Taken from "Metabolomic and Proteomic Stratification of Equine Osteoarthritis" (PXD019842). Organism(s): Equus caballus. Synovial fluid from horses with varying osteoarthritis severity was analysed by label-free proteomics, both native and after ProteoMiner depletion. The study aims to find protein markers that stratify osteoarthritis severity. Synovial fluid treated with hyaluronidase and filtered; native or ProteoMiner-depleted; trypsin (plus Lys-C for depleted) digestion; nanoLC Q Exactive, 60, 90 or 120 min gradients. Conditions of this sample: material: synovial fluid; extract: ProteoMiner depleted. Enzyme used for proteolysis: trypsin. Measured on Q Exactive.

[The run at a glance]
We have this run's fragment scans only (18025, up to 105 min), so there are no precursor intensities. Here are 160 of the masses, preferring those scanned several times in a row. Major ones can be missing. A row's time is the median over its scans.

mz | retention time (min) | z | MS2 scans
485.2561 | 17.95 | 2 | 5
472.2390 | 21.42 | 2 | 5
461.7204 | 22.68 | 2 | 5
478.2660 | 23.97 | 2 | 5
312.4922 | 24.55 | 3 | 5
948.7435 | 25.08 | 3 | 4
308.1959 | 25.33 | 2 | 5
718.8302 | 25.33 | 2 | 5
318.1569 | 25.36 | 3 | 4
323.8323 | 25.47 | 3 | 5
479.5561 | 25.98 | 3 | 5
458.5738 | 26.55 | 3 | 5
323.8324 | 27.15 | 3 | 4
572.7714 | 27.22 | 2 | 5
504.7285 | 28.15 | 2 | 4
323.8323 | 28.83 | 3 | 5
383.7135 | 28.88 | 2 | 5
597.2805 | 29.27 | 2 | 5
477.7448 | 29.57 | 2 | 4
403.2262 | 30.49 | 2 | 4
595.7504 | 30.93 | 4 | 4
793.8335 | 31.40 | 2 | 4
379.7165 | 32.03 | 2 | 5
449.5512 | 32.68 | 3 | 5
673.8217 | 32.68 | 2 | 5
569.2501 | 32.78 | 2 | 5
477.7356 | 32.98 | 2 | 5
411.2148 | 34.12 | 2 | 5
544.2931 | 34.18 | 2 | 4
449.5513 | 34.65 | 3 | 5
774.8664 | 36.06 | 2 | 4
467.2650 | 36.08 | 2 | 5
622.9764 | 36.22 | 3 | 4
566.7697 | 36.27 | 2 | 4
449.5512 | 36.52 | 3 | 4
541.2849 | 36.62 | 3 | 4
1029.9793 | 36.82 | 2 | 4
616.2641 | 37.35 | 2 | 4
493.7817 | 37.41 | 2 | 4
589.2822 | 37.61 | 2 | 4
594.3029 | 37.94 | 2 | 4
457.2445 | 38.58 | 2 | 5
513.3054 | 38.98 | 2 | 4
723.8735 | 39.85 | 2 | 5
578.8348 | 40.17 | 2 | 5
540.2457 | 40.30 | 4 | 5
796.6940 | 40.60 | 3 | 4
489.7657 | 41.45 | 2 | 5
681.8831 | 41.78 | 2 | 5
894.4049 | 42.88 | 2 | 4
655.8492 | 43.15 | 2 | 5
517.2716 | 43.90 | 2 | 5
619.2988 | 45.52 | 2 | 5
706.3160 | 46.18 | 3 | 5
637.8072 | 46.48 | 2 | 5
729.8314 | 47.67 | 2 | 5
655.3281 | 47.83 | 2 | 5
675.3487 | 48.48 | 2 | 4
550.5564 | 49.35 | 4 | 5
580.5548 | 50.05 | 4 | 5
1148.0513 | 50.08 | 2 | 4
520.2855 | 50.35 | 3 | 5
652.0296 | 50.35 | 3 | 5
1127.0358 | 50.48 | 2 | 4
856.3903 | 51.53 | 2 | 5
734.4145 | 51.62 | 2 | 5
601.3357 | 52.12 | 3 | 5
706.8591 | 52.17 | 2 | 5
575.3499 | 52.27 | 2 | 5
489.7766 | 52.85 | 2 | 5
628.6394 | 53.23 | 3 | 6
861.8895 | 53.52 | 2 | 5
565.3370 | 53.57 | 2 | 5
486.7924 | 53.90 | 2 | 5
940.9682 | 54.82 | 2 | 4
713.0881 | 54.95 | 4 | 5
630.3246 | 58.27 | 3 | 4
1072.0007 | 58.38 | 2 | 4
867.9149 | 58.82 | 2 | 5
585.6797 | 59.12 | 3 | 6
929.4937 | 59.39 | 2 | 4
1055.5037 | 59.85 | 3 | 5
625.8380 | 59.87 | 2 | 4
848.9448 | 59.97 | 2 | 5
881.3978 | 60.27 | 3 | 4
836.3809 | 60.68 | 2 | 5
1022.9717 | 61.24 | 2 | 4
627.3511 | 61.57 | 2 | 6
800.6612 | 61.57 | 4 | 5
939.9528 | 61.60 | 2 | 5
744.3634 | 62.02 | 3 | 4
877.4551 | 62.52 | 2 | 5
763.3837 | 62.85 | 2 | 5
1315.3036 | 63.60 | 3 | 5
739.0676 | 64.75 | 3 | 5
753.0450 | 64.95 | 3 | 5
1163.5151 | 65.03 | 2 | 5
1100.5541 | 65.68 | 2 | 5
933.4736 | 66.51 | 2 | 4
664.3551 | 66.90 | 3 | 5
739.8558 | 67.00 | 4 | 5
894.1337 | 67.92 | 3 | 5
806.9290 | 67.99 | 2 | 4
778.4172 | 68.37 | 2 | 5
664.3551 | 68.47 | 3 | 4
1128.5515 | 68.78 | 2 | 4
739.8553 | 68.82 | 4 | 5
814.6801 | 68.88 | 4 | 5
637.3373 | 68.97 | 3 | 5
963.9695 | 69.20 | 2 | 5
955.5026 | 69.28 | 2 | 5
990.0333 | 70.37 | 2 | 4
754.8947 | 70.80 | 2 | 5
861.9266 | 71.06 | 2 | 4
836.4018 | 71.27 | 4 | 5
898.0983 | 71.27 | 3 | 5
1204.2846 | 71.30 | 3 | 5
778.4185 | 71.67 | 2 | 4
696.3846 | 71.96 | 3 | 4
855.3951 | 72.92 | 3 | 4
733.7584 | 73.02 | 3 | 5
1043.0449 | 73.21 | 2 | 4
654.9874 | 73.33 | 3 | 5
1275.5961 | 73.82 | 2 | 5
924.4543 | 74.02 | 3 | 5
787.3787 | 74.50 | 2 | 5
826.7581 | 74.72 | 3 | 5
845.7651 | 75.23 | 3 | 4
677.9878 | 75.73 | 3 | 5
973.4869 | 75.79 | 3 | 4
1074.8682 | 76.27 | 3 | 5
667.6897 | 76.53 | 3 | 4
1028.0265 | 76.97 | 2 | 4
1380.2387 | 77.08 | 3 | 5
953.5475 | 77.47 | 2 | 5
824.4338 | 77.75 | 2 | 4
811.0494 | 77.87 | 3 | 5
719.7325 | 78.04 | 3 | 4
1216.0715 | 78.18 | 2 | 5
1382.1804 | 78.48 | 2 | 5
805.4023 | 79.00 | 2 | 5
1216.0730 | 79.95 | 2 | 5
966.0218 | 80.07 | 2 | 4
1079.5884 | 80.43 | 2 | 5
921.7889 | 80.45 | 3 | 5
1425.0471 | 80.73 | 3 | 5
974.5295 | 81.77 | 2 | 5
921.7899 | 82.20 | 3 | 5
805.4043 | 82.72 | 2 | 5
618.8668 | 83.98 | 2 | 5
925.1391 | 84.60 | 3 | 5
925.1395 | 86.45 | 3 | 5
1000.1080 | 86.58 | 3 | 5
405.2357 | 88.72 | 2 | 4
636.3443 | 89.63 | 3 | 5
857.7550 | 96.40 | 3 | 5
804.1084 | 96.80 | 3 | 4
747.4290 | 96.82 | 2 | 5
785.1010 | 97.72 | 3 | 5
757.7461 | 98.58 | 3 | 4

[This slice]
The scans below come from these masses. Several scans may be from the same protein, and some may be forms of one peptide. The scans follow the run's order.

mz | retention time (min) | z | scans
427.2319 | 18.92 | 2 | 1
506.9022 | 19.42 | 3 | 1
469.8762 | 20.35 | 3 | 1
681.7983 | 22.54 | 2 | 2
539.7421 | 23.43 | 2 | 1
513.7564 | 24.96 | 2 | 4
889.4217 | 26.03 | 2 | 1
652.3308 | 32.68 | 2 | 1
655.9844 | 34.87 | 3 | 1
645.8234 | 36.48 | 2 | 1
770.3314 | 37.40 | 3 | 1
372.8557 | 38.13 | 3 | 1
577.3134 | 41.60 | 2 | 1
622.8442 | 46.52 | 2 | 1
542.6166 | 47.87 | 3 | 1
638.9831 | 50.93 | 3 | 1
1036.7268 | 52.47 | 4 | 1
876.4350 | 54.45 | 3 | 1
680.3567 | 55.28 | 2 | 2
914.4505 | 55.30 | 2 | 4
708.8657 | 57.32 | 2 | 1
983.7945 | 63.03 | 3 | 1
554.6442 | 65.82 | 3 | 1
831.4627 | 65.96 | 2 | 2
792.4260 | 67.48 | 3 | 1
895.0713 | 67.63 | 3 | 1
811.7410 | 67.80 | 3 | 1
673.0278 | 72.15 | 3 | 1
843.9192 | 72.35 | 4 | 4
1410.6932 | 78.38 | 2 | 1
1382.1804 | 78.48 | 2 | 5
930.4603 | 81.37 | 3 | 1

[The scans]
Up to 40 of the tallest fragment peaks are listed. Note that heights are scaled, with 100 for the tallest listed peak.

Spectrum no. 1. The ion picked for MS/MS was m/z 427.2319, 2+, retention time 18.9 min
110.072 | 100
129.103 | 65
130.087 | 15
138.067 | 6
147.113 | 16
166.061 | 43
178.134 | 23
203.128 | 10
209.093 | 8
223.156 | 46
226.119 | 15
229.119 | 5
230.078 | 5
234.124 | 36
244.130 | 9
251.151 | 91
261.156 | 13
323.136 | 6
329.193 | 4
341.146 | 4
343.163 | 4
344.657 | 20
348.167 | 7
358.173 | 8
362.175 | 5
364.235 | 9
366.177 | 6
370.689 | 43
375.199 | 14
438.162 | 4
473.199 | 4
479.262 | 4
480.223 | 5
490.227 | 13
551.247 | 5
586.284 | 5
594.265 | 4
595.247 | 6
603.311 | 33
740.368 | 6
First choice: LHLN[Deamidated]NNK
Match confidence: 0.50
Alternative assignments: LHIN[Deamidated]NNK 0.50
I/L variants: identical fragment masses.
Annotation (first sequence): 110.072 is imm(H), 129.103 is y1-H2O, 130.087 is y1-NH3, 147.113 is y1, 223.156 is a2, 229.119 is internal LN[Deamidated], 230.078 is internal N[Deamidated]N, 244.130 is y2-NH3, 251.151 is b2, 261.156 is y2, 343.163 is internal LN[Deamidated]N, 358.173 is y3-NH3, 362.175 is y6-NH3++, 364.235 is b3, 366.177 is internal HLN[Deamidated], 370.689 is y6++, 375.199 is y3, 473.199 is y4-NH3, 479.262 is b4, 480.223 is internal HLN[Deamidated]N, 490.227 is y4, 586.284 is y5-NH3, 603.311 is y5, 740.368 is y6

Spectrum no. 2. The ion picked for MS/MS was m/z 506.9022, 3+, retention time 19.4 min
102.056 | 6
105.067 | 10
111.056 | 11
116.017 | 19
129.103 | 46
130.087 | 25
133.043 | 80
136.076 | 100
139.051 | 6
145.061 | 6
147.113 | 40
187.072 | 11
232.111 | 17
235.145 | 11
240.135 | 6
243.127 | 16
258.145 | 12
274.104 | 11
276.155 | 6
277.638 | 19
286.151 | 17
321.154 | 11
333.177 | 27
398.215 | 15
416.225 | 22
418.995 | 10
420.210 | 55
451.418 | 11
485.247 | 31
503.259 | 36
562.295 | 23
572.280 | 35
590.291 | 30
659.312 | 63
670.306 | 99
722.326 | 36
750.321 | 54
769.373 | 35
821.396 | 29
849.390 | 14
First choice: RASTSSC[Carbamidomethyl]VYSSGEK
Match confidence: 0.99
Annotation: 102.056 is imm(E), 129.103 is y1-H2O, 130.087 is y1-NH3, 133.043 is imm(C(cam)), 136.076 is imm(Y), 145.061 is internal SG, 147.113 is y1, 187.072 is internal GE, 243.127 is b5-H2O++, 258.145 is y2-H2O, 274.104 is internal SGE, 276.155 is y2, 333.177 is y3, 398.215 is b4-H2O, 416.225 is b4, 420.210 is y4, 485.247 is b5-H2O, 503.259 is b5, 562.295 is a6, 572.280 is b6-H2O, 590.291 is b6, 670.306 is y6, 722.326 is a7, 750.321 is b7, 769.373 is y7, 821.396 is a8, 849.390 is b8

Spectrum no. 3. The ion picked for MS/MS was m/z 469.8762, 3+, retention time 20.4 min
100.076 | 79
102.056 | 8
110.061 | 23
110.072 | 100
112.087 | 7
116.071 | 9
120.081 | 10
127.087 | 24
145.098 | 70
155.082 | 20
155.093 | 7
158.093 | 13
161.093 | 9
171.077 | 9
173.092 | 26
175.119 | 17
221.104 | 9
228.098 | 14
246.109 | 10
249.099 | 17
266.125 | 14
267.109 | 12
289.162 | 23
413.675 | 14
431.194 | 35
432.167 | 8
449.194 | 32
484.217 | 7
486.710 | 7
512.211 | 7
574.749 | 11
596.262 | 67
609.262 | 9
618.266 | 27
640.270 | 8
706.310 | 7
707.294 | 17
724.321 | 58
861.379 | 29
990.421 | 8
First choice: ATSGTEHQFC[Carbamidomethyl]GGR
Match confidence: 0.99
Annotation: 102.056 is imm(E), 110.072 is imm(H), 112.087 is imm(R-NH3), 120.081 is imm(F), 145.098 is a2, 155.082 is b2-H2O, 158.093 is y1-NH3, 173.092 is b2, 175.119 is y1, 228.098 is internal TSG-H2O, 246.109 is internal TSG, 249.099 is internal EH-H2O, 266.125 is internal HQ, 267.109 is internal EH, 289.162 is y3, 431.194 is y7++, 432.167 is y4-NH3, 449.194 is y4, 486.710 is y8-H2O++, 574.749 is y10++, 596.262 is y5, 609.262 is y11-H2O++, 618.266 is y11++, 707.294 is y6-NH3, 724.321 is y6, 861.379 is y7, 990.421 is y8

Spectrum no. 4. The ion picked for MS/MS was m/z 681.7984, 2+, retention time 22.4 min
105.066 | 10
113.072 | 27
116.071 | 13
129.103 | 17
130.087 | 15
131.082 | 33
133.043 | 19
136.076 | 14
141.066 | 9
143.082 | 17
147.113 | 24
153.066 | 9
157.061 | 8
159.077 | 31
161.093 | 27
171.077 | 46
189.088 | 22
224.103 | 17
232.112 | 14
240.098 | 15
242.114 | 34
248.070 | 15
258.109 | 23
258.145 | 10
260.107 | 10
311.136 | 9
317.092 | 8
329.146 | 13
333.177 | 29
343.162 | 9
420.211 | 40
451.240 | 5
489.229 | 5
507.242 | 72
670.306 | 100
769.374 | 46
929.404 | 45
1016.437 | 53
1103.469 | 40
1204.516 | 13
Against scan 2, the neutral mass is about 156.10 Da lighter. The peaks in common include scan 2's y1, y3, y4, y6 and y7.
First choice: ASTSSC[Carbamidomethyl]VYSSGEK
Match confidence: 0.99
Annotation: 129.103 is y1-H2O, 130.087 is y1-NH3, 131.082 is a2, 133.043 is imm(C(cam)), 136.076 is imm(Y), 141.066 is b2-H2O, 147.113 is y1, 159.077 is b2, 161.093 is internal ST-CO, 171.077 is internal ST-H2O, 189.088 is internal ST, 232.112 is internal C[Carbamidomethyl]V-CO, 242.114 is b3-H2O, 248.070 is internal SC[Carbamidomethyl], 258.145 is y2-H2O, 260.107 is internal C[Carbamidomethyl]V, 329.146 is b4-H2O, 333.177 is y3, 420.211 is y4, 489.229 is y5-H2O, 507.242 is y5, 670.306 is y6, 769.374 is y7, 929.404 is y8, 1016.437 is y9, 1103.469 is y10, 1204.516 is y11

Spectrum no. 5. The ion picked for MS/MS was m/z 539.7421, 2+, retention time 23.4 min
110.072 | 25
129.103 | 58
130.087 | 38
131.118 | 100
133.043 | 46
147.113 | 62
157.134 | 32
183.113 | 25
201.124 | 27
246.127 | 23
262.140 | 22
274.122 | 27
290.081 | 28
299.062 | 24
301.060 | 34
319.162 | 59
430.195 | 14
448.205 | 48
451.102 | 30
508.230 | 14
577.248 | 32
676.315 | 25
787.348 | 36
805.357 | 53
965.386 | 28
First choice: LC[Carbamidomethyl]EVEEGDK
Match confidence: 0.90
Alternative assignments: IC[Carbamidomethyl]EVEEGDK 0.10
I/L variants: identical fragment masses.
Annotation (first sequence): 129.103 is y1-H2O, 130.087 is y1-NH3, 133.043 is imm(C(cam)), 147.113 is y1, 246.127 is a2, 262.140 is y2, 274.122 is b2, 290.081 is internal C[Carbamidomethyl]E, 319.162 is y3, 430.195 is y4-H2O, 448.205 is y4, 577.248 is y5, 676.315 is y6, 787.348 is y7-H2O, 805.357 is y7, 965.386 is y8

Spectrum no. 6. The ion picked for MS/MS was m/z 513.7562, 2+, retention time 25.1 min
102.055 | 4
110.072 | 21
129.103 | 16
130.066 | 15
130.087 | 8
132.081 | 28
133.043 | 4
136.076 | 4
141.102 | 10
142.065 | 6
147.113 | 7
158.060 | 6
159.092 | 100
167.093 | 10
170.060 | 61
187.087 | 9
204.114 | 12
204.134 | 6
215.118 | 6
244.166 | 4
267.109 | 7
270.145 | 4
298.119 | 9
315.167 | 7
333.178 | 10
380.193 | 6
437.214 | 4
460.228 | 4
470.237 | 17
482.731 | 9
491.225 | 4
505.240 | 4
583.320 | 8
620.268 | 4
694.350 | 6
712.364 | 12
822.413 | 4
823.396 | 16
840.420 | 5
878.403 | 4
First choice: WQELHE[Carbamidomethyl]K
Match confidence: 0.75
Annotation: 102.055 is imm(E), 110.072 is imm(H), 129.103 is y1-H2O, 130.087 is y1-NH3, 147.113 is y1, 159.092 is imm(W), 298.119 is b2-NH3, 315.167 is y2-H2O, 333.178 is y2, 380.193 is internal ELH, 437.214 is internal LHE[Carbamidomethyl], 470.237 is y3, 505.240 is prec-NH3++, 583.320 is y4, 694.350 is y5-H2O, 712.364 is y5, 822.413 is y6-H2O, 823.396 is y6-NH3, 840.420 is y6

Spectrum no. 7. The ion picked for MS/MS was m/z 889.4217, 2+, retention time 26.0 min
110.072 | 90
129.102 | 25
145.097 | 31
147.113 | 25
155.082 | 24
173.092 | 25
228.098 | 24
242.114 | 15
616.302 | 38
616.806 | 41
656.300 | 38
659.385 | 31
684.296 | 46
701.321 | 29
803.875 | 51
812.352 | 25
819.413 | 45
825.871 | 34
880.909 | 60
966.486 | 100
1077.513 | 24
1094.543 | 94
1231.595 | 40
Relative to scan 3, this peptide measures about 370.22 Da heavier. Shared peaks include that scan's b2. Shifted by that mass: that scan's y3 to 659.385 (y6 here), y4 to 819.413 (y7 here), y5 to 966.486 (y8 here), y6 to 1094.543 (y9 here), y7 to 1231.595 (y10 here).
First choice: ATSGTEHQFC[Carbamidomethyl]GGRLEK
Match confidence: 0.90
Annotation: 110.072 is imm(H), 129.102 is y1-H2O, 145.097 is a2, 147.113 is y1, 155.082 is b2-H2O, 173.092 is b2, 242.114 is b3-H2O, 616.302 is y10++, 616.806 is y10++ 13C, 656.300 is a7, 659.385 is y6, 684.296 is b7, 812.352 is b8, 819.413 is y7, 880.909 is prec-NH3++, 966.486 is y8, 1077.513 is y9-NH3, 1094.543 is y9, 1231.595 is y10

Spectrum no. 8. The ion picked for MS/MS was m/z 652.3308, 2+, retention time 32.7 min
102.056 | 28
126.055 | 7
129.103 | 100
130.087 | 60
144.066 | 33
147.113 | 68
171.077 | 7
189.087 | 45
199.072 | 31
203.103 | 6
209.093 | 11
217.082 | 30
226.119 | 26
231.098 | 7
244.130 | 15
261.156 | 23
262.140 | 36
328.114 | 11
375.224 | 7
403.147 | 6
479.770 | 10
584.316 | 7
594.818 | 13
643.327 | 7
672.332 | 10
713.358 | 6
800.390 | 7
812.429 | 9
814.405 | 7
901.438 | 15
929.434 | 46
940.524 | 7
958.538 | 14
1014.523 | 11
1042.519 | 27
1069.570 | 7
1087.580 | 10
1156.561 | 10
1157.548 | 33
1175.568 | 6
First choice: DTEGLRQELN[Deamidated]K
Match confidence: 0.99
Annotation: 102.056 is imm(E), 129.103 is y1-H2O, 130.087 is y1-NH3, 147.113 is y1, 189.087 is a2, 199.072 is b2-H2O, 203.103 is internal TE-CO, 217.082 is b2, 231.098 is internal TE, 244.130 is y2-H2O, 262.140 is y2, 328.114 is b3-H2O, 375.224 is y3, 403.147 is b4, 479.770 is y8++, 594.818 is y10++, 643.327 is prec-H2O++, 672.332 is b6, 800.390 is b7, 901.438 is a8, 929.434 is b8, 940.524 is y8-H2O, 958.538 is y8, 1014.523 is a9, 1042.519 is b9, 1069.570 is y9-H2O, 1087.580 is y9, 1157.548 is b10

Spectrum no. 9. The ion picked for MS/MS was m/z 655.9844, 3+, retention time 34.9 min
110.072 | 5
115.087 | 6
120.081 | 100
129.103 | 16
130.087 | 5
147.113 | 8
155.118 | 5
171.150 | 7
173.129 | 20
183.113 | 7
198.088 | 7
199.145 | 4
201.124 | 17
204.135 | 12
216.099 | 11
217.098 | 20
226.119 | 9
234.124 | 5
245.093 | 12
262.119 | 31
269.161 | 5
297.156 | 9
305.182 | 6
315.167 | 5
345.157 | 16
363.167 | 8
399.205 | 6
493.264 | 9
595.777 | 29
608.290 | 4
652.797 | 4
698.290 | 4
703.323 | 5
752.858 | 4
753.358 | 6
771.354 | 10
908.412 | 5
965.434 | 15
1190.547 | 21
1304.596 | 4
First choice: FNTVVTNPQGHYDTSTGK
Match confidence: 0.99
Annotation: 110.072 is imm(H), 120.081 is imm(F), 129.103 is y1-H2O, 130.087 is y1-NH3, 147.113 is y1, 171.150 is internal VV-CO, 173.129 is internal TV-CO, 183.113 is internal TV-H2O, 198.088 is internal NT-H2O, 199.145 is internal VV, 201.124 is internal TV, 204.135 is y2, 216.099 is internal NT, 226.119 is internal PQ, 234.124 is a2, 245.093 is b2-NH3, 262.119 is b2, 297.156 is internal NTV-H2O, 305.182 is y3, 315.167 is internal NTV, 345.157 is b3-H2O, 363.167 is b3, 493.264 is y5, 595.777 is y11++, 608.290 is y6, 652.797 is y12++, 698.290 is internal PQGHYD, 703.323 is y13++, 752.858 is y14++, 753.358 is y14++ 13C, 771.354 is y7, 908.412 is y8, 965.434 is y9, 1190.547 is y11, 1304.596 is y12

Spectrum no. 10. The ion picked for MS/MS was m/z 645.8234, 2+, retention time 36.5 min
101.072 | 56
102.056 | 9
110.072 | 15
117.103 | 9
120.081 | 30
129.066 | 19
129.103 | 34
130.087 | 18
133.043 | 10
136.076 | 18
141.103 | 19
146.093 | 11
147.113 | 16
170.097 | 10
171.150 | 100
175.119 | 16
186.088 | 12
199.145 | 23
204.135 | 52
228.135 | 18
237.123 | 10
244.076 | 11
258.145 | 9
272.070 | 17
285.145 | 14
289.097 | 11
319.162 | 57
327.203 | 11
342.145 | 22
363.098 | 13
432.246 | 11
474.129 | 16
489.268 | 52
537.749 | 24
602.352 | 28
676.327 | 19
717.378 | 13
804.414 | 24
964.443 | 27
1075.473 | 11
First choice: VVQC[Carbamidomethyl]SDLGLD[Carbamidomethyl]K
Match confidence: 0.75
Annotation: 101.072 is imm(Q), 129.103 is y1-H2O, 130.087 is y1-NH3, 133.043 is imm(C(cam)), 147.113 is y1, 171.150 is a2, 199.145 is b2, 228.135 is internal VQ, 289.097 is internal QC[Carbamidomethyl], 319.162 is y2, 327.203 is b3, 363.098 is internal C[Carbamidomethyl]SD, 432.246 is y3, 489.268 is y4, 537.749 is y9-H2O++, 602.352 is y5, 717.378 is y6, 804.414 is y7, 964.443 is y8, 1075.473 is y9-NH3

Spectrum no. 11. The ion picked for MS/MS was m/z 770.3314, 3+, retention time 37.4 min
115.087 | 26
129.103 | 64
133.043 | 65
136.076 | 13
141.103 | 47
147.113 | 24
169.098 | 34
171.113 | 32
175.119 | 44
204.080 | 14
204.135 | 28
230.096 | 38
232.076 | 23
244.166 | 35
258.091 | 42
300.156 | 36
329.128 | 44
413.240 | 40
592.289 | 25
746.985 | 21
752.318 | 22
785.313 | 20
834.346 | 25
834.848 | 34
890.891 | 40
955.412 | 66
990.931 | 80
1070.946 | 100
First choice: APC[Carbamidomethyl]AELVREPGC[Carbamidomethyl]GC[Carbamidomethyl]C[Carbamidomethyl]SVC[Carbamidomethyl]AR
Match confidence: 0.90
Annotation: 133.043 is imm(C(cam)), 141.103 is a2, 169.098 is b2, 175.119 is y1, 204.080 is internal C[Carbamidomethyl]A-CO, 230.096 is internal PC[Carbamidomethyl]-CO, 232.076 is internal C[Carbamidomethyl]A, 258.091 is internal PC[Carbamidomethyl], 329.128 is b3, 413.240 is internal AELV, 592.289 is y5, 752.318 is y6, 834.346 is y14++, 834.848 is y14++ 13C, 890.891 is y15++, 955.412 is y16++, 990.931 is y17++, 1070.946 is y18++

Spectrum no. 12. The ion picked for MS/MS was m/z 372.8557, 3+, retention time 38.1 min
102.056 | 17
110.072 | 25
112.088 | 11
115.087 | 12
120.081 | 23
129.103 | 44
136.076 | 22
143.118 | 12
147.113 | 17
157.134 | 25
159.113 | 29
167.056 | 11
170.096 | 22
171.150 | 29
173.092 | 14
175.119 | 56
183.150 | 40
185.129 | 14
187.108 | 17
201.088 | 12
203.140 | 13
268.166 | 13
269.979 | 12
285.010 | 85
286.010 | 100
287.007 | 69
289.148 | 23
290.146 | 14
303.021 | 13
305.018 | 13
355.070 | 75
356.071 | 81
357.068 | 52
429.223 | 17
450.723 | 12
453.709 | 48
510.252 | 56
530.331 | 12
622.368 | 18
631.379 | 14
First choice: PLAEEMRDR
Match confidence: 0.99
Annotation: 102.056 is imm(E), 112.088 is imm(R-NH3), 175.119 is y1, 183.150 is a2, 289.148 is y4++, 290.146 is y2, 429.223 is y3-NH3, 453.709 is y7++, 510.252 is y8++

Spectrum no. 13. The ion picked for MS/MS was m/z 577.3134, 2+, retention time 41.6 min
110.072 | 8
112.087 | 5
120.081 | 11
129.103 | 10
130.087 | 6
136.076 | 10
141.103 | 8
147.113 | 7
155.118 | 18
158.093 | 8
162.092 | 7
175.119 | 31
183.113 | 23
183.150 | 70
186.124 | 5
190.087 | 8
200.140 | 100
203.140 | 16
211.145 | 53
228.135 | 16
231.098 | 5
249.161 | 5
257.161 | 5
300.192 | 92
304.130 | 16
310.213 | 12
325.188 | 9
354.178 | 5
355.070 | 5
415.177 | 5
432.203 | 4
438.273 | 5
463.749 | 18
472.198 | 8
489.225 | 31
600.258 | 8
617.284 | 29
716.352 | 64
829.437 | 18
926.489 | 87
First choice: NLPIVQGPC[Carbamidomethyl]R
Match confidence: 0.99
Annotation: 112.087 is imm(R-NH3), 158.093 is y1-NH3, 175.119 is y1, 183.150 is internal LP-CO, 200.140 is a2, 211.145 is internal LP, 228.135 is b2, 310.213 is internal PIV, 325.188 is b3, 415.177 is y3-NH3, 432.203 is y3, 438.273 is b4, 463.749 is y8++, 472.198 is y4-NH3, 489.225 is y4, 600.258 is y5-NH3, 617.284 is y5, 716.352 is y6, 829.437 is y7, 926.489 is y8

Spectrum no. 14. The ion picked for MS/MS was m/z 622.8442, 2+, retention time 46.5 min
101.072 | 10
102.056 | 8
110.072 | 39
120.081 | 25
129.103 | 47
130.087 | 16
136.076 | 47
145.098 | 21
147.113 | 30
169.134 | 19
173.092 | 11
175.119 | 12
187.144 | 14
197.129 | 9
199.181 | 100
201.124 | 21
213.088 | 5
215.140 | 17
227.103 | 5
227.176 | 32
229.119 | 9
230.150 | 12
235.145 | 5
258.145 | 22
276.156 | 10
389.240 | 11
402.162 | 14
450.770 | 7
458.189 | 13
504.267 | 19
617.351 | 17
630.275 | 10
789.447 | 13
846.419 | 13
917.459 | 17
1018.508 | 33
First choice: ILTANDIDIEK
Match confidence: 0.99
Annotation: 102.056 is imm(E), 129.103 is y1-H2O, 130.087 is y1-NH3, 145.098 is internal TA-CO, 147.113 is y1, 173.092 is internal TA, 187.144 is internal LT-CO, 197.129 is internal LT-H2O, 199.181 is a2, 201.124 is internal DI-CO, 215.140 is internal LT, 227.176 is b2, 229.119 is internal DI, 258.145 is y2-H2O, 276.156 is y2, 389.240 is y3, 402.162 is internal TAND, 458.189 is internal NDID, 504.267 is y4, 617.351 is y5, 846.419 is y7, 917.459 is y8, 1018.508 is y9

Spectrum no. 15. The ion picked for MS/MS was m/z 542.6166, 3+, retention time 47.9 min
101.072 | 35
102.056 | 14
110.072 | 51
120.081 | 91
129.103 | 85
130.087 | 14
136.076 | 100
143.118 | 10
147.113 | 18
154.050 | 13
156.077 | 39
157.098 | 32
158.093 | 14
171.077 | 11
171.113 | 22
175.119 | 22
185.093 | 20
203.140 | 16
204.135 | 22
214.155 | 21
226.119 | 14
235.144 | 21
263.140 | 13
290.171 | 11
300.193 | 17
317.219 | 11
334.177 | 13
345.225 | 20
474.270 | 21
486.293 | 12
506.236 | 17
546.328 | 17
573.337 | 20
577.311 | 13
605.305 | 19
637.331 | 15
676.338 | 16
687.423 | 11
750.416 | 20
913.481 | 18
First choice: GREYVAQFEASALGK
Match confidence: 0.99
Annotation: 101.072 is imm(Q), 102.056 is imm(E), 120.081 is imm(F), 129.103 is y1-H2O, 130.087 is y1-NH3, 136.076 is imm(Y), 147.113 is y1, 204.135 is y2, 300.193 is y3-NH3, 317.219 is y3, 334.177 is internal YVA, 506.236 is b4, 546.328 is y6, 577.311 is a5, 605.305 is b5, 676.338 is b6

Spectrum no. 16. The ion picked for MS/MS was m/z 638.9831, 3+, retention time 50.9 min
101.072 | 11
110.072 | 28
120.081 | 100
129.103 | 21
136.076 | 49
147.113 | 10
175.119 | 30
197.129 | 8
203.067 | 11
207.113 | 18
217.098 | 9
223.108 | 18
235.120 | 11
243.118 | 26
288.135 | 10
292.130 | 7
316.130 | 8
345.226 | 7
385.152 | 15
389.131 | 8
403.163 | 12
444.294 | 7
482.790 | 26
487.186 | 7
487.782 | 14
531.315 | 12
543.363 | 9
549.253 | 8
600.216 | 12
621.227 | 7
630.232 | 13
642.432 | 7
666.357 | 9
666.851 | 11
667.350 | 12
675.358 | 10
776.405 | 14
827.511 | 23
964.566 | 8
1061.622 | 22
First choice: [Gln->pyro-Glu]-QGFSYQC[Carbamidomethyl]PHGQVVVAVR
Match confidence: 0.99
Annotation: 101.072 is imm(Q), 110.072 is imm(H), 120.081 is imm(F), 136.076 is imm(Y), 175.119 is y1, 235.120 is internal PH, 288.135 is a3, 292.130 is internal YQ, 316.130 is b3, 345.226 is y3, 385.152 is b4-H2O, 403.163 is b4, 444.294 is y4, 482.790 is y9++, 531.315 is y10++, 543.363 is y5, 642.432 is y6, 666.851 is y12-NH3++, 667.350 is y12-NH3++ 13C, 675.358 is y12++, 827.511 is y8, 964.566 is y9, 1061.622 is y10

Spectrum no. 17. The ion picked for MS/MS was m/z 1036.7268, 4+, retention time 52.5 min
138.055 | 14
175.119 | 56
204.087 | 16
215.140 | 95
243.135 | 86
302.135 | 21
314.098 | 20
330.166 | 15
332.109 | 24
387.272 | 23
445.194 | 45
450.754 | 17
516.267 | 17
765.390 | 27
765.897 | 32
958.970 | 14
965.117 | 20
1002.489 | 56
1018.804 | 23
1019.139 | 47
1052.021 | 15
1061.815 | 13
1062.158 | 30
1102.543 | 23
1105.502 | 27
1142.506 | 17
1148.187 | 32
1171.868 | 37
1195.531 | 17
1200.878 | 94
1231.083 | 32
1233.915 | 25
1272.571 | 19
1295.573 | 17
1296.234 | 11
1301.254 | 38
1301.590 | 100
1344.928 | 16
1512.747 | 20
First choice: LESDVSAQMEYC[Carbamidomethyl]RNPC[Carbamidomethyl]TVSC[Carbamidomethyl]NIPVVSGREC[Carbamidomethyl]EEVIR
Match confidence: 0.99
Annotation: 175.119 is y1, 215.140 is a2, 243.135 is b2, 302.135 is internal SDV, 314.098 is internal ESD-H2O, 330.166 is b3, 332.109 is internal ESD, 387.272 is y3, 445.194 is b4, 765.390 is y13++, 765.897 is y13++ 13C, 958.970 is y16++, 1002.489 is y17++, 1018.804 is y25+++, 1019.139 is y25+++ 13C, 1052.021 is y18++, 1061.815 is y26+++, 1062.158 is y26+++ 13C, 1102.543 is y19++, 1105.502 is y27+++, 1148.187 is y28+++, 1171.868 is y29+++, 1200.878 is y30+++, 1231.083 is y21++, 1301.254 is y33+++, 1301.590 is y33+++ 13C, 1512.747 is y13-NH3

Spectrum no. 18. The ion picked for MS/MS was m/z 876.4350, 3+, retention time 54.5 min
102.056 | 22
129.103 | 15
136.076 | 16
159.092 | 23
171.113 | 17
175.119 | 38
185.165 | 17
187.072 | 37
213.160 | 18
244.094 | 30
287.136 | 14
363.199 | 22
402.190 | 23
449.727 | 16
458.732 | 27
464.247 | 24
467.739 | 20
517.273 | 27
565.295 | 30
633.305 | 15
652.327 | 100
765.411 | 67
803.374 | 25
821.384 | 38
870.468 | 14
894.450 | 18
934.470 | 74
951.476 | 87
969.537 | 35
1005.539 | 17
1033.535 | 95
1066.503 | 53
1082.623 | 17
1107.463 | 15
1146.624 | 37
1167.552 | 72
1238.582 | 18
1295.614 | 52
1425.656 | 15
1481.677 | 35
First choice: DRM[Oxidation]TISTLVLGEGATDGEISTTSTR
Match confidence: 0.99
Annotation: 102.056 is imm(E), 171.113 is internal LG, 175.119 is y1, 185.165 is internal LV-CO, 187.072 is internal GE, 213.160 is internal LV, 244.094 is internal GEG, 363.199 is y3, 402.190 is b7-H2O++, 458.732 is b8-H2O++, 464.247 is y4, 467.739 is b8++, 517.273 is b9++, 565.295 is y5, 633.305 is b5, 652.327 is y6, 765.411 is y7, 803.374 is b7-H2O, 821.384 is b7, 870.468 is b8-CH4SO, 894.450 is y8, 934.470 is b8, 951.476 is y9, 969.537 is b9-CH4SO, 1005.539 is a9, 1033.535 is b9, 1066.503 is y10, 1082.623 is b10-CH4SO, 1146.624 is b10, 1167.552 is y11, 1238.582 is y12, 1295.614 is y13, 1481.677 is y15

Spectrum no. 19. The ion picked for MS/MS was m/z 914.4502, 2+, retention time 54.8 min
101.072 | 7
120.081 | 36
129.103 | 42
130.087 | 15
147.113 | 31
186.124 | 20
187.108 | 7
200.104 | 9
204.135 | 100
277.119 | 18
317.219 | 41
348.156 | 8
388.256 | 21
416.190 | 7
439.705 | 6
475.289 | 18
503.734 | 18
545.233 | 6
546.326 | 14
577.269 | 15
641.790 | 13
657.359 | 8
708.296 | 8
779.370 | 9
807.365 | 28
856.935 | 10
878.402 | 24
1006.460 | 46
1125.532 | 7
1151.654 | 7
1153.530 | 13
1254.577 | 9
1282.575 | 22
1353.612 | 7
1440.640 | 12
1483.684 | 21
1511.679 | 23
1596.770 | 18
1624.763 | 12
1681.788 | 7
Compared with scan 15, this peptide measures about 202.06 Da heavier. Shared peaks include scan 15's y1, y2, y3 and y6. Shifted by that mass: that scan's b4 to 708.296 (b6 here), b5 to 807.365 (b7 here), b6 to 878.402 (b8 here).
First choice: DSGREYVAQFEASALGK
Match confidence: 0.99
Annotation: 101.072 is imm(Q), 120.081 is imm(F), 129.103 is y1-H2O, 130.087 is y1-NH3, 147.113 is y1, 186.124 is y2-H2O, 187.108 is y2-NH3, 200.104 is internal AQ, 204.135 is y2, 277.119 is internal FE, 317.219 is y3, 348.156 is internal FEA, 388.256 is y4, 416.190 is b4, 439.705 is b8++, 475.289 is y5, 503.734 is b9++, 545.233 is b5, 546.326 is y6, 577.269 is b10++, 641.790 is b11++, 657.359 is y7-H2O, 708.296 is b6, 779.370 is a7, 807.365 is b7, 856.935 is y16++, 878.402 is b8, 1006.460 is b9, 1125.532 is a10, 1153.530 is b10, 1254.577 is a11, 1282.575 is b11, 1353.612 is b12, 1440.640 is b13, 1483.684 is a14, 1511.679 is b14, 1596.770 is a15, 1624.763 is b15, 1681.788 is b16

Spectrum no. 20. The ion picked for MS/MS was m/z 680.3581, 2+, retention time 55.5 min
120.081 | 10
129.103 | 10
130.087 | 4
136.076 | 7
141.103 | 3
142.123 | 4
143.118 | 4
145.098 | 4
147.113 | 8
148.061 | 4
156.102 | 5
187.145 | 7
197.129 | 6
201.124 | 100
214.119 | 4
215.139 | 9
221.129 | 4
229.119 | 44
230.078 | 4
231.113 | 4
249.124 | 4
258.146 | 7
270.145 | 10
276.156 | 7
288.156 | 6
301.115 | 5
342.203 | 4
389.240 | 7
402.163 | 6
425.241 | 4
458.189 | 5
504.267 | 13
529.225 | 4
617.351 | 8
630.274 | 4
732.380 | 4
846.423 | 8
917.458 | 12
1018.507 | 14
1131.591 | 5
Compared with scan 14, this peptide measures about 115.03 Da heavier. The peaks in common include that scan's y1, y2, y3, y4, y5, y7, y8 and y9. Moved by the same mass: scan 14's b2 to 342.203 (b3 here).
First choice: DILTANDIDIEK
Match confidence: 0.99
Annotation: 129.103 is y1-H2O, 130.087 is y1-NH3, 147.113 is y1, 187.145 is internal LT-CO, 197.129 is internal LT-H2O, 201.124 is a2, 215.139 is internal LT, 229.119 is b2, 230.078 is internal ND, 258.146 is y2-H2O, 276.156 is y2, 301.115 is internal AND, 342.203 is b3, 389.240 is y3, 402.163 is internal TAND, 425.241 is b4-H2O, 458.189 is internal NDID, 504.267 is y4, 617.351 is y5, 732.380 is y6, 846.423 is y7, 917.458 is y8, 1018.507 is y9, 1131.591 is y10

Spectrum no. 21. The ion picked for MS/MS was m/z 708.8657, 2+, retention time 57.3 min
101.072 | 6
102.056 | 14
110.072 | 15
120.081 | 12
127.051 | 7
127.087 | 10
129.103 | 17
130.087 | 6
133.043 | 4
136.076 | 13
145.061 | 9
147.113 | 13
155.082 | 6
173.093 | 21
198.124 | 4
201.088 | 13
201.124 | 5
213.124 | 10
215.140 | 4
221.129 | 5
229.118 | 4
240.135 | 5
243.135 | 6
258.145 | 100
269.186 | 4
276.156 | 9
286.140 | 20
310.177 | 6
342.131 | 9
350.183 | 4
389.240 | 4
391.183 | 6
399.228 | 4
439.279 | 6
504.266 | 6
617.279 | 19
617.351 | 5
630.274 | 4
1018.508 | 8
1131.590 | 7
Against scan 20, the neutral mass is about 57.02 Da heavier. The peaks in common include that scan's y1, y2, y3, y4, y5, y9 and y10. Moved by the same mass: scan 20's b2 to 286.140, b3 to 399.228.
First choice: [Carbamidomethyl]-DILTANDIDIEK
Match confidence: 0.70
Annotation: 102.056 is imm(E), 129.103 is y1-H2O, 130.087 is y1-NH3, 145.061 is a1, 147.113 is y1, 155.082 is internal TA-H2O, 173.093 is internal TA, 201.124 is internal DI-CO, 215.140 is internal LT, 229.118 is internal DI, 243.135 is internal IE, 258.145 is a2, 276.156 is y2, 286.140 is b2, 389.240 is y3, 399.228 is b3, 504.266 is y4, 617.351 is y5, 1018.508 is y9, 1131.590 is y10

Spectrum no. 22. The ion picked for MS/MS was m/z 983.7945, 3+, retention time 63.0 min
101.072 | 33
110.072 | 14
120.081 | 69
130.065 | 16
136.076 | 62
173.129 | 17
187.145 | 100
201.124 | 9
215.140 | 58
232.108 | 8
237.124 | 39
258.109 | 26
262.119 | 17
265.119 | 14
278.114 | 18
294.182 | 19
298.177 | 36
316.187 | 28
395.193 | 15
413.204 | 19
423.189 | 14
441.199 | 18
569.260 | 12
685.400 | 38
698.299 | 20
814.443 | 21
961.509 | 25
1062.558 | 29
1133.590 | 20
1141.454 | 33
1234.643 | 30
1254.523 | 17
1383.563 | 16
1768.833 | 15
First choice: TLTYFNYDYSGDFQTATFEGPEVRK
Match confidence: 0.90
Annotation: 101.072 is imm(Q), 120.081 is imm(F), 136.076 is imm(Y), 187.145 is a2, 215.140 is b2, 237.124 is internal TY-CO, 262.119 is internal FN, 265.119 is internal TY, 278.114 is internal NY, 298.177 is b3-H2O, 316.187 is b3, 685.400 is y6, 814.443 is y7, 961.509 is y8, 1062.558 is y9, 1133.590 is y10, 1234.643 is y11

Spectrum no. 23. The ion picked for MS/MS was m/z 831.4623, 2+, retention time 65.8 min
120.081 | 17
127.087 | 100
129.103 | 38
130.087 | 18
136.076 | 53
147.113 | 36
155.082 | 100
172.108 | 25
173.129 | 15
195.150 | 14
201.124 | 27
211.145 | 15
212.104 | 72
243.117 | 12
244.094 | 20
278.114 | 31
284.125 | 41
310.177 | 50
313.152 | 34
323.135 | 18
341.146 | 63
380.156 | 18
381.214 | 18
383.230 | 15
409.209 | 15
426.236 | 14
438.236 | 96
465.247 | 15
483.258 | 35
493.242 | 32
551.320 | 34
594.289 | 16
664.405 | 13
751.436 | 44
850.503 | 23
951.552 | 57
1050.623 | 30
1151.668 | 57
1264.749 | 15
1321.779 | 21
First choice: GPGEGLTVTVSLIGAYK
Match confidence: 0.99
Annotation: 127.087 is a2, 129.103 is y1-H2O, 130.087 is y1-NH3, 136.076 is imm(Y), 147.113 is y1, 155.082 is b2, 173.129 is internal TV-CO, 201.124 is internal TV, 212.104 is b3, 244.094 is internal GEG, 284.125 is internal PGE, 310.177 is y2, 313.152 is a4, 323.135 is b4-H2O, 341.146 is b4, 380.156 is b5-H2O, 381.214 is y3, 438.236 is y4, 493.242 is b6-H2O, 551.320 is y5, 594.289 is b7-H2O, 664.405 is y6, 751.436 is y7, 850.503 is y8, 951.552 is y9, 1050.623 is y10, 1151.668 is y11, 1264.749 is y12, 1321.779 is y13

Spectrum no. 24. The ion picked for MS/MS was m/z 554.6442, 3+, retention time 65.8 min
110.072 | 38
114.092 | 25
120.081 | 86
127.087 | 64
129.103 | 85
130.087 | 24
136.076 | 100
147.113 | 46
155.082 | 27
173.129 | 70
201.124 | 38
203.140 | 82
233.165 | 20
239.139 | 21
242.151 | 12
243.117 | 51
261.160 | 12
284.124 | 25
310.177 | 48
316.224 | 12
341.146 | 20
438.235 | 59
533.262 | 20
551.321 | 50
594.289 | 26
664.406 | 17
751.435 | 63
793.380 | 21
The same neutral mass as scan 23, at another charge and at about the same time. Recurring here: scan 23's b2, b4, y1, y2, y4, y5, y6 and y7.
First choice: GPGEGLTVTVSLIGAYK
Match confidence: 0.99
Annotation: 127.087 is a2, 129.103 is y1-H2O, 130.087 is y1-NH3, 136.076 is imm(Y), 147.113 is y1, 155.082 is b2, 173.129 is internal TV-CO, 201.124 is internal TV, 242.151 is internal IGA, 284.124 is internal PGE, 310.177 is y2, 341.146 is b4, 438.235 is y4, 551.321 is y5, 594.289 is b7-H2O, 664.406 is y6, 751.435 is y7

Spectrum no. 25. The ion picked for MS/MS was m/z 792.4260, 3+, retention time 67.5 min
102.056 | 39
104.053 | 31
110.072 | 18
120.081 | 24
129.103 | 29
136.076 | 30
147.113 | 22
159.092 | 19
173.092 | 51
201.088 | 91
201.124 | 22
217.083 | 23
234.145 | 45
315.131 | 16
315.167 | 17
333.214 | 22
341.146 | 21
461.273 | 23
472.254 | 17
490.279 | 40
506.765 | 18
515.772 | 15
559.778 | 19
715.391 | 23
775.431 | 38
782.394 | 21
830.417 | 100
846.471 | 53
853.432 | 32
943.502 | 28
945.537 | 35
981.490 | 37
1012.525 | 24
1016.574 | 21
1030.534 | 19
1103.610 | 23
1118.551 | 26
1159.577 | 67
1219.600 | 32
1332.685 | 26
First choice: RVFSPGADLSELSAVASNLQVSK
Match confidence: 0.99
Annotation: 102.056 is imm(E), 120.081 is imm(F), 129.103 is y1-H2O, 147.113 is y1, 201.124 is internal LS, 217.083 is internal SE, 234.145 is y2, 315.167 is internal SNL, 333.214 is y3, 341.146 is internal PGAD, 461.273 is y4, 472.254 is b9++, 490.279 is b4, 506.765 is b10-H2O++, 515.772 is b10++, 715.391 is b7, 775.431 is y7, 830.417 is b8, 846.471 is y8, 943.502 is b9, 945.537 is y9, 1012.525 is b10-H2O, 1016.574 is y10, 1030.534 is b10, 1103.610 is y11, 1159.577 is b11
Likely co-fragmented peptide: AEMADQAAAWLTHQAGFQGAFR (3+), giving 201.088 is b2, 782.394 is y7, 853.432 is y8, 981.490 is y9, 1118.551 is y10, 1219.600 is y11, 1332.685 is y12

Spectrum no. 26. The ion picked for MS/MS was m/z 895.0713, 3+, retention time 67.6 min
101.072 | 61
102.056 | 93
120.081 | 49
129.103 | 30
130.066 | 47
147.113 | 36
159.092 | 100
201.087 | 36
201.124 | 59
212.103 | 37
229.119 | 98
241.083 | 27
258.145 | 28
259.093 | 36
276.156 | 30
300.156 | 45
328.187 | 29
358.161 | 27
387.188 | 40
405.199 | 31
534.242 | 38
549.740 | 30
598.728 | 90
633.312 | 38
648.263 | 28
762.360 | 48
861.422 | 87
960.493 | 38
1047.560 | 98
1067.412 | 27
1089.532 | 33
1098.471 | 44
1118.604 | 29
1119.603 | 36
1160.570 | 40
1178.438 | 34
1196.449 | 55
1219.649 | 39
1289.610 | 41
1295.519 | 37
First choice: EGVRAS[Phospho]EEEEVVEAEVVEVEEEK
Match confidence: 0.90
Annotation: 102.056 is a1, 129.103 is y1-H2O, 147.113 is y1, 201.087 is internal EA, 201.124 is internal EV-CO, 229.119 is internal EV, 241.083 is internal EE-H2O, 258.145 is a3, 259.093 is internal EE, 276.156 is y2, 300.156 is internal VEA, 328.187 is internal EVV, 358.161 is internal EEV, 387.188 is y3-H2O, 405.199 is y3, 534.242 is y4, 549.740 is b10-H3PO4++, 598.728 is b10++, 633.312 is y5, 648.263 is b11++, 762.360 is y6, 861.422 is y7, 960.493 is y8, 1067.412 is b9, 1089.532 is y9, 1098.471 is b10-H3PO4, 1160.570 is y10, 1178.438 is b10-H2O, 1196.449 is b10, 1289.610 is y11, 1295.519 is b11

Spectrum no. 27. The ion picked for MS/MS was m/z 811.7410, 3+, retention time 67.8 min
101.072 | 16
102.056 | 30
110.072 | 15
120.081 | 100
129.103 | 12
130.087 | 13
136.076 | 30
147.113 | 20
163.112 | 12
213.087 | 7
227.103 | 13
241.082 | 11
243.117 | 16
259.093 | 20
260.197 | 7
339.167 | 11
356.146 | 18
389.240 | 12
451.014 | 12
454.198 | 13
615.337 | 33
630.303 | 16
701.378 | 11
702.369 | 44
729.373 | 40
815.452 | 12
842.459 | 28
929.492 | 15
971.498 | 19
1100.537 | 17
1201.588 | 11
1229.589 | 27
First choice: DRQMVVLEEEFQNISPEELK
Match confidence: 0.99
Annotation: 101.072 is imm(Q), 102.056 is imm(E), 120.081 is imm(F), 129.103 is y1-H2O, 130.087 is y1-NH3, 147.113 is y1, 227.103 is internal PE, 241.082 is internal EE-H2O, 259.093 is internal EE, 260.197 is y2, 356.146 is internal PEE, 389.240 is y3, 615.337 is y5, 630.303 is b5, 701.378 is a6, 702.369 is y6, 729.373 is b6, 815.452 is y7, 842.459 is b7, 929.492 is y8, 971.498 is b8, 1100.537 is b9, 1201.588 is a10, 1229.589 is b10

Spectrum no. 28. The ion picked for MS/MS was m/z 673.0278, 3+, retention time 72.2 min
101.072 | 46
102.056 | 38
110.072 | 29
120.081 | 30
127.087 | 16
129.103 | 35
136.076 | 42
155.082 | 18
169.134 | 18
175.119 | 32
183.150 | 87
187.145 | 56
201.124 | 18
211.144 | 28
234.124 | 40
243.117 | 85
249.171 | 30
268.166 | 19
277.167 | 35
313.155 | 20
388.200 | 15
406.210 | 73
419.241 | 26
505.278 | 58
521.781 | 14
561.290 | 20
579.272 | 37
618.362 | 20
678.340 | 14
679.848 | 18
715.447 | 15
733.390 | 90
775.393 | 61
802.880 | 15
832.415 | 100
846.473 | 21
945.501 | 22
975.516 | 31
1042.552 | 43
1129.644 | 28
First choice: [Delta:H(2)C(2)]-IHEVLDLEPLGPVC[Carbamidomethyl]PFR
Match confidence: 0.85
Annotation: 102.056 is imm(E), 110.072 is imm(H), 120.081 is imm(F), 127.087 is internal GP-CO, 155.082 is internal GP, 175.119 is y1, 183.150 is internal PL-CO, 211.144 is internal PL, 249.171 is a2, 268.166 is internal PLG, 277.167 is b2, 388.200 is y6++, 406.210 is b3, 419.241 is y3, 505.278 is b4, 521.781 is y9++, 579.272 is y4, 618.362 is b5, 678.340 is y5, 733.390 is b6, 775.393 is y6, 832.415 is y7, 846.473 is b7, 945.501 is y8, 975.516 is b8, 1042.552 is y9

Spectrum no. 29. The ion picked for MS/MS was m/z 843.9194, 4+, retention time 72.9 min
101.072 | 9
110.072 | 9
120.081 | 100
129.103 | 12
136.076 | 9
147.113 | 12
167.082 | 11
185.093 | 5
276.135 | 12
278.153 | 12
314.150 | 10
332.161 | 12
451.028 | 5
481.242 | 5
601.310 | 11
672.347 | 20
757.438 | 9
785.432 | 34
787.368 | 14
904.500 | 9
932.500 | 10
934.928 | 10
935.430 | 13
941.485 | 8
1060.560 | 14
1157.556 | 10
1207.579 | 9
First choice: FRAPEALFQPSFLGMESSGIHETTFNSIMK
Match confidence: 0.90
Annotation: 101.072 is imm(Q), 110.072 is imm(H), 120.081 is imm(F), 129.103 is y1-H2O, 147.113 is y1, 167.082 is internal PS-H2O, 185.093 is internal PS, 276.135 is internal FQ, 278.153 is y2, 314.150 is internal PSF-H2O, 332.161 is internal PSF, 481.242 is internal IHET, 601.310 is b5, 672.347 is b6, 757.438 is a7, 785.432 is b7, 904.500 is a8, 932.500 is b8, 934.928 is y17++, 935.430 is y17++ 13C, 941.485 is y8, 1060.560 is b9, 1207.579 is y10

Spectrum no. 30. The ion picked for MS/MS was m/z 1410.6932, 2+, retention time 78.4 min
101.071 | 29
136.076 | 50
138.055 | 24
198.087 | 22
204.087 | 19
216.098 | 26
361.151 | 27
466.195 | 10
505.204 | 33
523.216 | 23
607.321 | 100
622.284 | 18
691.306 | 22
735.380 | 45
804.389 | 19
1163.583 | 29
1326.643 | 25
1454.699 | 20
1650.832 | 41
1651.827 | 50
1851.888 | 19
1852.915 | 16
First choice: [Carbamidomethyl]-ASYSGVSLFSNPVQYWEIQPSTFR
Match confidence: 0.40
Annotation: 101.071 is a1, 136.076 is imm(Y), 198.087 is b2-H2O, 216.098 is b2, 361.151 is b3-H2O, 466.195 is b4, 505.204 is b5-H2O, 523.216 is b5, 607.321 is y5, 622.284 is b6, 691.306 is b7-H2O, 735.380 is y6, 804.389 is b8-H2O, 1163.583 is y9, 1326.643 is y10, 1454.699 is y11, 1650.832 is y13, 1651.827 is y13 13C

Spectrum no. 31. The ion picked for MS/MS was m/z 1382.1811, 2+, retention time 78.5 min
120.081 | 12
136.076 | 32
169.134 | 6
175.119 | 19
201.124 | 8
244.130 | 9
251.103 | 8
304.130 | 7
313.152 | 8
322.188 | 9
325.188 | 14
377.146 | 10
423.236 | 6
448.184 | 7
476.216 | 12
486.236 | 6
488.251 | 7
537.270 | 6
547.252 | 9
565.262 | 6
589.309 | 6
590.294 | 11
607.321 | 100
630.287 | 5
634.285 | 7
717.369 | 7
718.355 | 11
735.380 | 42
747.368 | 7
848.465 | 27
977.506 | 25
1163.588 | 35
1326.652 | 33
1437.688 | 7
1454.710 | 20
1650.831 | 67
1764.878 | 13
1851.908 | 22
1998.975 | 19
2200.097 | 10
First choice: ASYSGVSLFSNPVQYWEIQPSTFR
Match confidence: 0.99
Annotation: 120.081 is imm(F), 136.076 is imm(Y), 175.119 is y1, 201.124 is internal SL, 244.130 is internal SGV, 251.103 is internal SY, 304.130 is b3-H2O, 313.152 is internal QPS, 322.188 is y2, 325.188 is internal PVQ, 423.236 is y3, 448.184 is b5-H2O, 488.251 is internal PVQY, 537.270 is a6, 547.252 is b6-H2O, 565.262 is b6, 589.309 is y5-H2O, 590.294 is y5-NH3, 607.321 is y5, 634.285 is b7-H2O, 717.369 is y6-H2O, 718.355 is y6-NH3, 735.380 is y6, 747.368 is b8-H2O, 848.465 is y7, 977.506 is y8, 1163.588 is y9, 1326.652 is y10, 1454.710 is y11, 1650.831 is y13, 1764.878 is y14, 1851.908 is y15, 1998.975 is y16

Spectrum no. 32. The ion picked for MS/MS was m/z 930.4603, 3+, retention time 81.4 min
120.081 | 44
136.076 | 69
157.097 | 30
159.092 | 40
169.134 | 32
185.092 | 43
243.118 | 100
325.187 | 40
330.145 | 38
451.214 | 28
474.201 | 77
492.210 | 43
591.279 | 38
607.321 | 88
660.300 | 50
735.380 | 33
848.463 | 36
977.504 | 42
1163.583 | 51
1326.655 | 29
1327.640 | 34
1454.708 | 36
First choice: [Delta:H(2)C(2)]-ASYSGVSLFSNPVQYWEIQPSTFR
Match confidence: 0.40
Annotation: 120.081 is imm(F), 136.076 is imm(Y), 157.097 is a2, 159.092 is imm(W), 185.092 is b2, 325.187 is internal PVQ, 330.145 is b3-H2O, 474.201 is b5-H2O, 492.210 is b5, 591.279 is b6, 607.321 is y5, 660.300 is b7-H2O, 735.380 is y6, 848.463 is y7, 977.504 is y8, 1163.583 is y9, 1326.655 is y10, 1454.708 is y11

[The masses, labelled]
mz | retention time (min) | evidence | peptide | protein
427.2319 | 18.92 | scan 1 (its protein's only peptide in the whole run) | LHLN[Deamidated]NNK (I or L uncertain) | SLITRK5 (rests on one peptide)
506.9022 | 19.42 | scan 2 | RASTSSC[Carbamidomethyl]VYSSGEK | C4BPA
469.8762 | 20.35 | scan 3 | ATSGTEHQFC[Carbamidomethyl]GGR | PCOLCE
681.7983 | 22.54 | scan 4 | ASTSSC[Carbamidomethyl]VYSSGEK | C4BPA
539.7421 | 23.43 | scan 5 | LC[Carbamidomethyl]EVEEGDK | ALDH1A1
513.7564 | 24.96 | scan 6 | WQELHE[Carbamidomethyl]K (uncertain) | APOA1, if the peptide is right
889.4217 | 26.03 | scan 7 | ATSGTEHQFC[Carbamidomethyl]GGRLEK | PCOLCE
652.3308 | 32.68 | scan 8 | DTEGLRQELN[Deamidated]K | APOA1
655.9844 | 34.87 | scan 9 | FNTVVTNPQGHYDTSTGK | ADIB
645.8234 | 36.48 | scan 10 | VVQC[Carbamidomethyl]SDLGLD[Carbamidomethyl]K (uncertain) | DCN, if the peptide is right
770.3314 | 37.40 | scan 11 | APC[Carbamidomethyl]AELVREPGC[Carbamidomethyl]GC[Carbamidomethyl]C[Carbamidomethyl]SVC[Carbamidomethyl]AR | IGFBP2
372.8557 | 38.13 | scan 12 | PLAEEMRDR | APOA1
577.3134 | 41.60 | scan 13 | NLPIVQGPC[Carbamidomethyl]R | AMBP
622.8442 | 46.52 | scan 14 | ILTANDIDIEK | APOD
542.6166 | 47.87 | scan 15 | GREYVAQFEASALGK | APOA1
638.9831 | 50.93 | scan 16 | [Gln->pyro-Glu]-QGFSYQC[Carbamidomethyl]PHGQVVVAVR | DPT
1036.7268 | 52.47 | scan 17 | LESDVSAQMEYC[Carbamidomethyl]RNPC[Carbamidomethyl]TVSC[Carbamidomethyl]NIPVVSGREC[Carbamidomethyl]EEVIR | FGB
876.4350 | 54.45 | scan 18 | DRM[Oxidation]TISTLVLGEGATDGEISTTSTR | AMBP
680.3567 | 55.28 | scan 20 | DILTANDIDIEK | APOD
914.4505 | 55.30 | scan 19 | DSGREYVAQFEASALGK | APOA1
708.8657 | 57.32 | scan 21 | [Carbamidomethyl]-DILTANDIDIEK (uncertain) | APOD, if the peptide is right
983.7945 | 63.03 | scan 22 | TLTYFNYDYSGDFQTATFEGPEVRK | COL14A1
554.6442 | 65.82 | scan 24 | GPGEGLTVTVSLIGAYK | PCOLCE
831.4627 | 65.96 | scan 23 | GPGEGLTVTVSLIGAYK | PCOLCE
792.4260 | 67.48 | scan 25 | RVFSPGADLSELSAVASNLQVSK | SERPINA10
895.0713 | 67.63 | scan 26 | EGVRAS[Phospho]EEEEVVEAEVVEVEEEK | SERPINA10
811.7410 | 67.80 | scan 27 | DRQMVVLEEEFQNISPEELK | GMFG
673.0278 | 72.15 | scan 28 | [Delta:H(2)C(2)]-IHEVLDLEPLGPVC[Carbamidomethyl]PFR | DCN
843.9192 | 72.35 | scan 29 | FRAPEALFQPSFLGMESSGIHETTFNSIMK | a variant or close relative of ACTB
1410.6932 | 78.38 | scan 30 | [Carbamidomethyl]-ASYSGVSLFSNPVQYWEIQPSTFR (only a guess) | DCN, if the peptide is right
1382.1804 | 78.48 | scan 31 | ASYSGVSLFSNPVQYWEIQPSTFR | DCN
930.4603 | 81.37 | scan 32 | [Delta:H(2)C(2)]-ASYSGVSLFSNPVQYWEIQPSTFR (only a guess) | DCN, if the peptide is right

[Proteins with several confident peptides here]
- Scans 2 and 4: 2 peptides of Complement component 4 binding protein alpha (C4BPA, A0A3Q2HVB6). These scans cover residues 501-514 of its 714 residues.
- Scans 3, 7, 23 and 24: 3 peptides of Procollagen C-endopeptidase enhancer (PCOLCE, F6WZ69). These scans cover residues 186-201 and 406-422 of its 495 residues.
- Scans 8, 12, 15 and 19: 4 peptides of Apolipoprotein A-I (APOA1, A0A9L0RR06). These scans cover residues 47-63, 101-111 and 151-159 of its 251 residues. Scan 6 may belong here too.
- Scans 13 and 18: 2 peptides of Protein AMBP (AMBP, A0A5F5PEG5). These scans cover residues 61-85 and 288-297 of its 352 residues.
- Scans 14 and 20: 2 peptides of Apolipoprotein D (APOD, A0A9L0SZP4). These scans cover residues 263-274 of its 287 residues. Scan 21 may belong here too.
- Scans 25 and 26: 2 peptides of Serpin family A member 10 (SERPINA10, A0A5F5Q4D2). These scans cover residues 67-89 and 391-413 of its 476 residues.
- Scans 28 and 31: 2 peptides of Decorin (DCN, O46542). These scans cover residues 42-58 and 323-346 of its 360 residues. Scans 10, 30 and 32 may belong here too.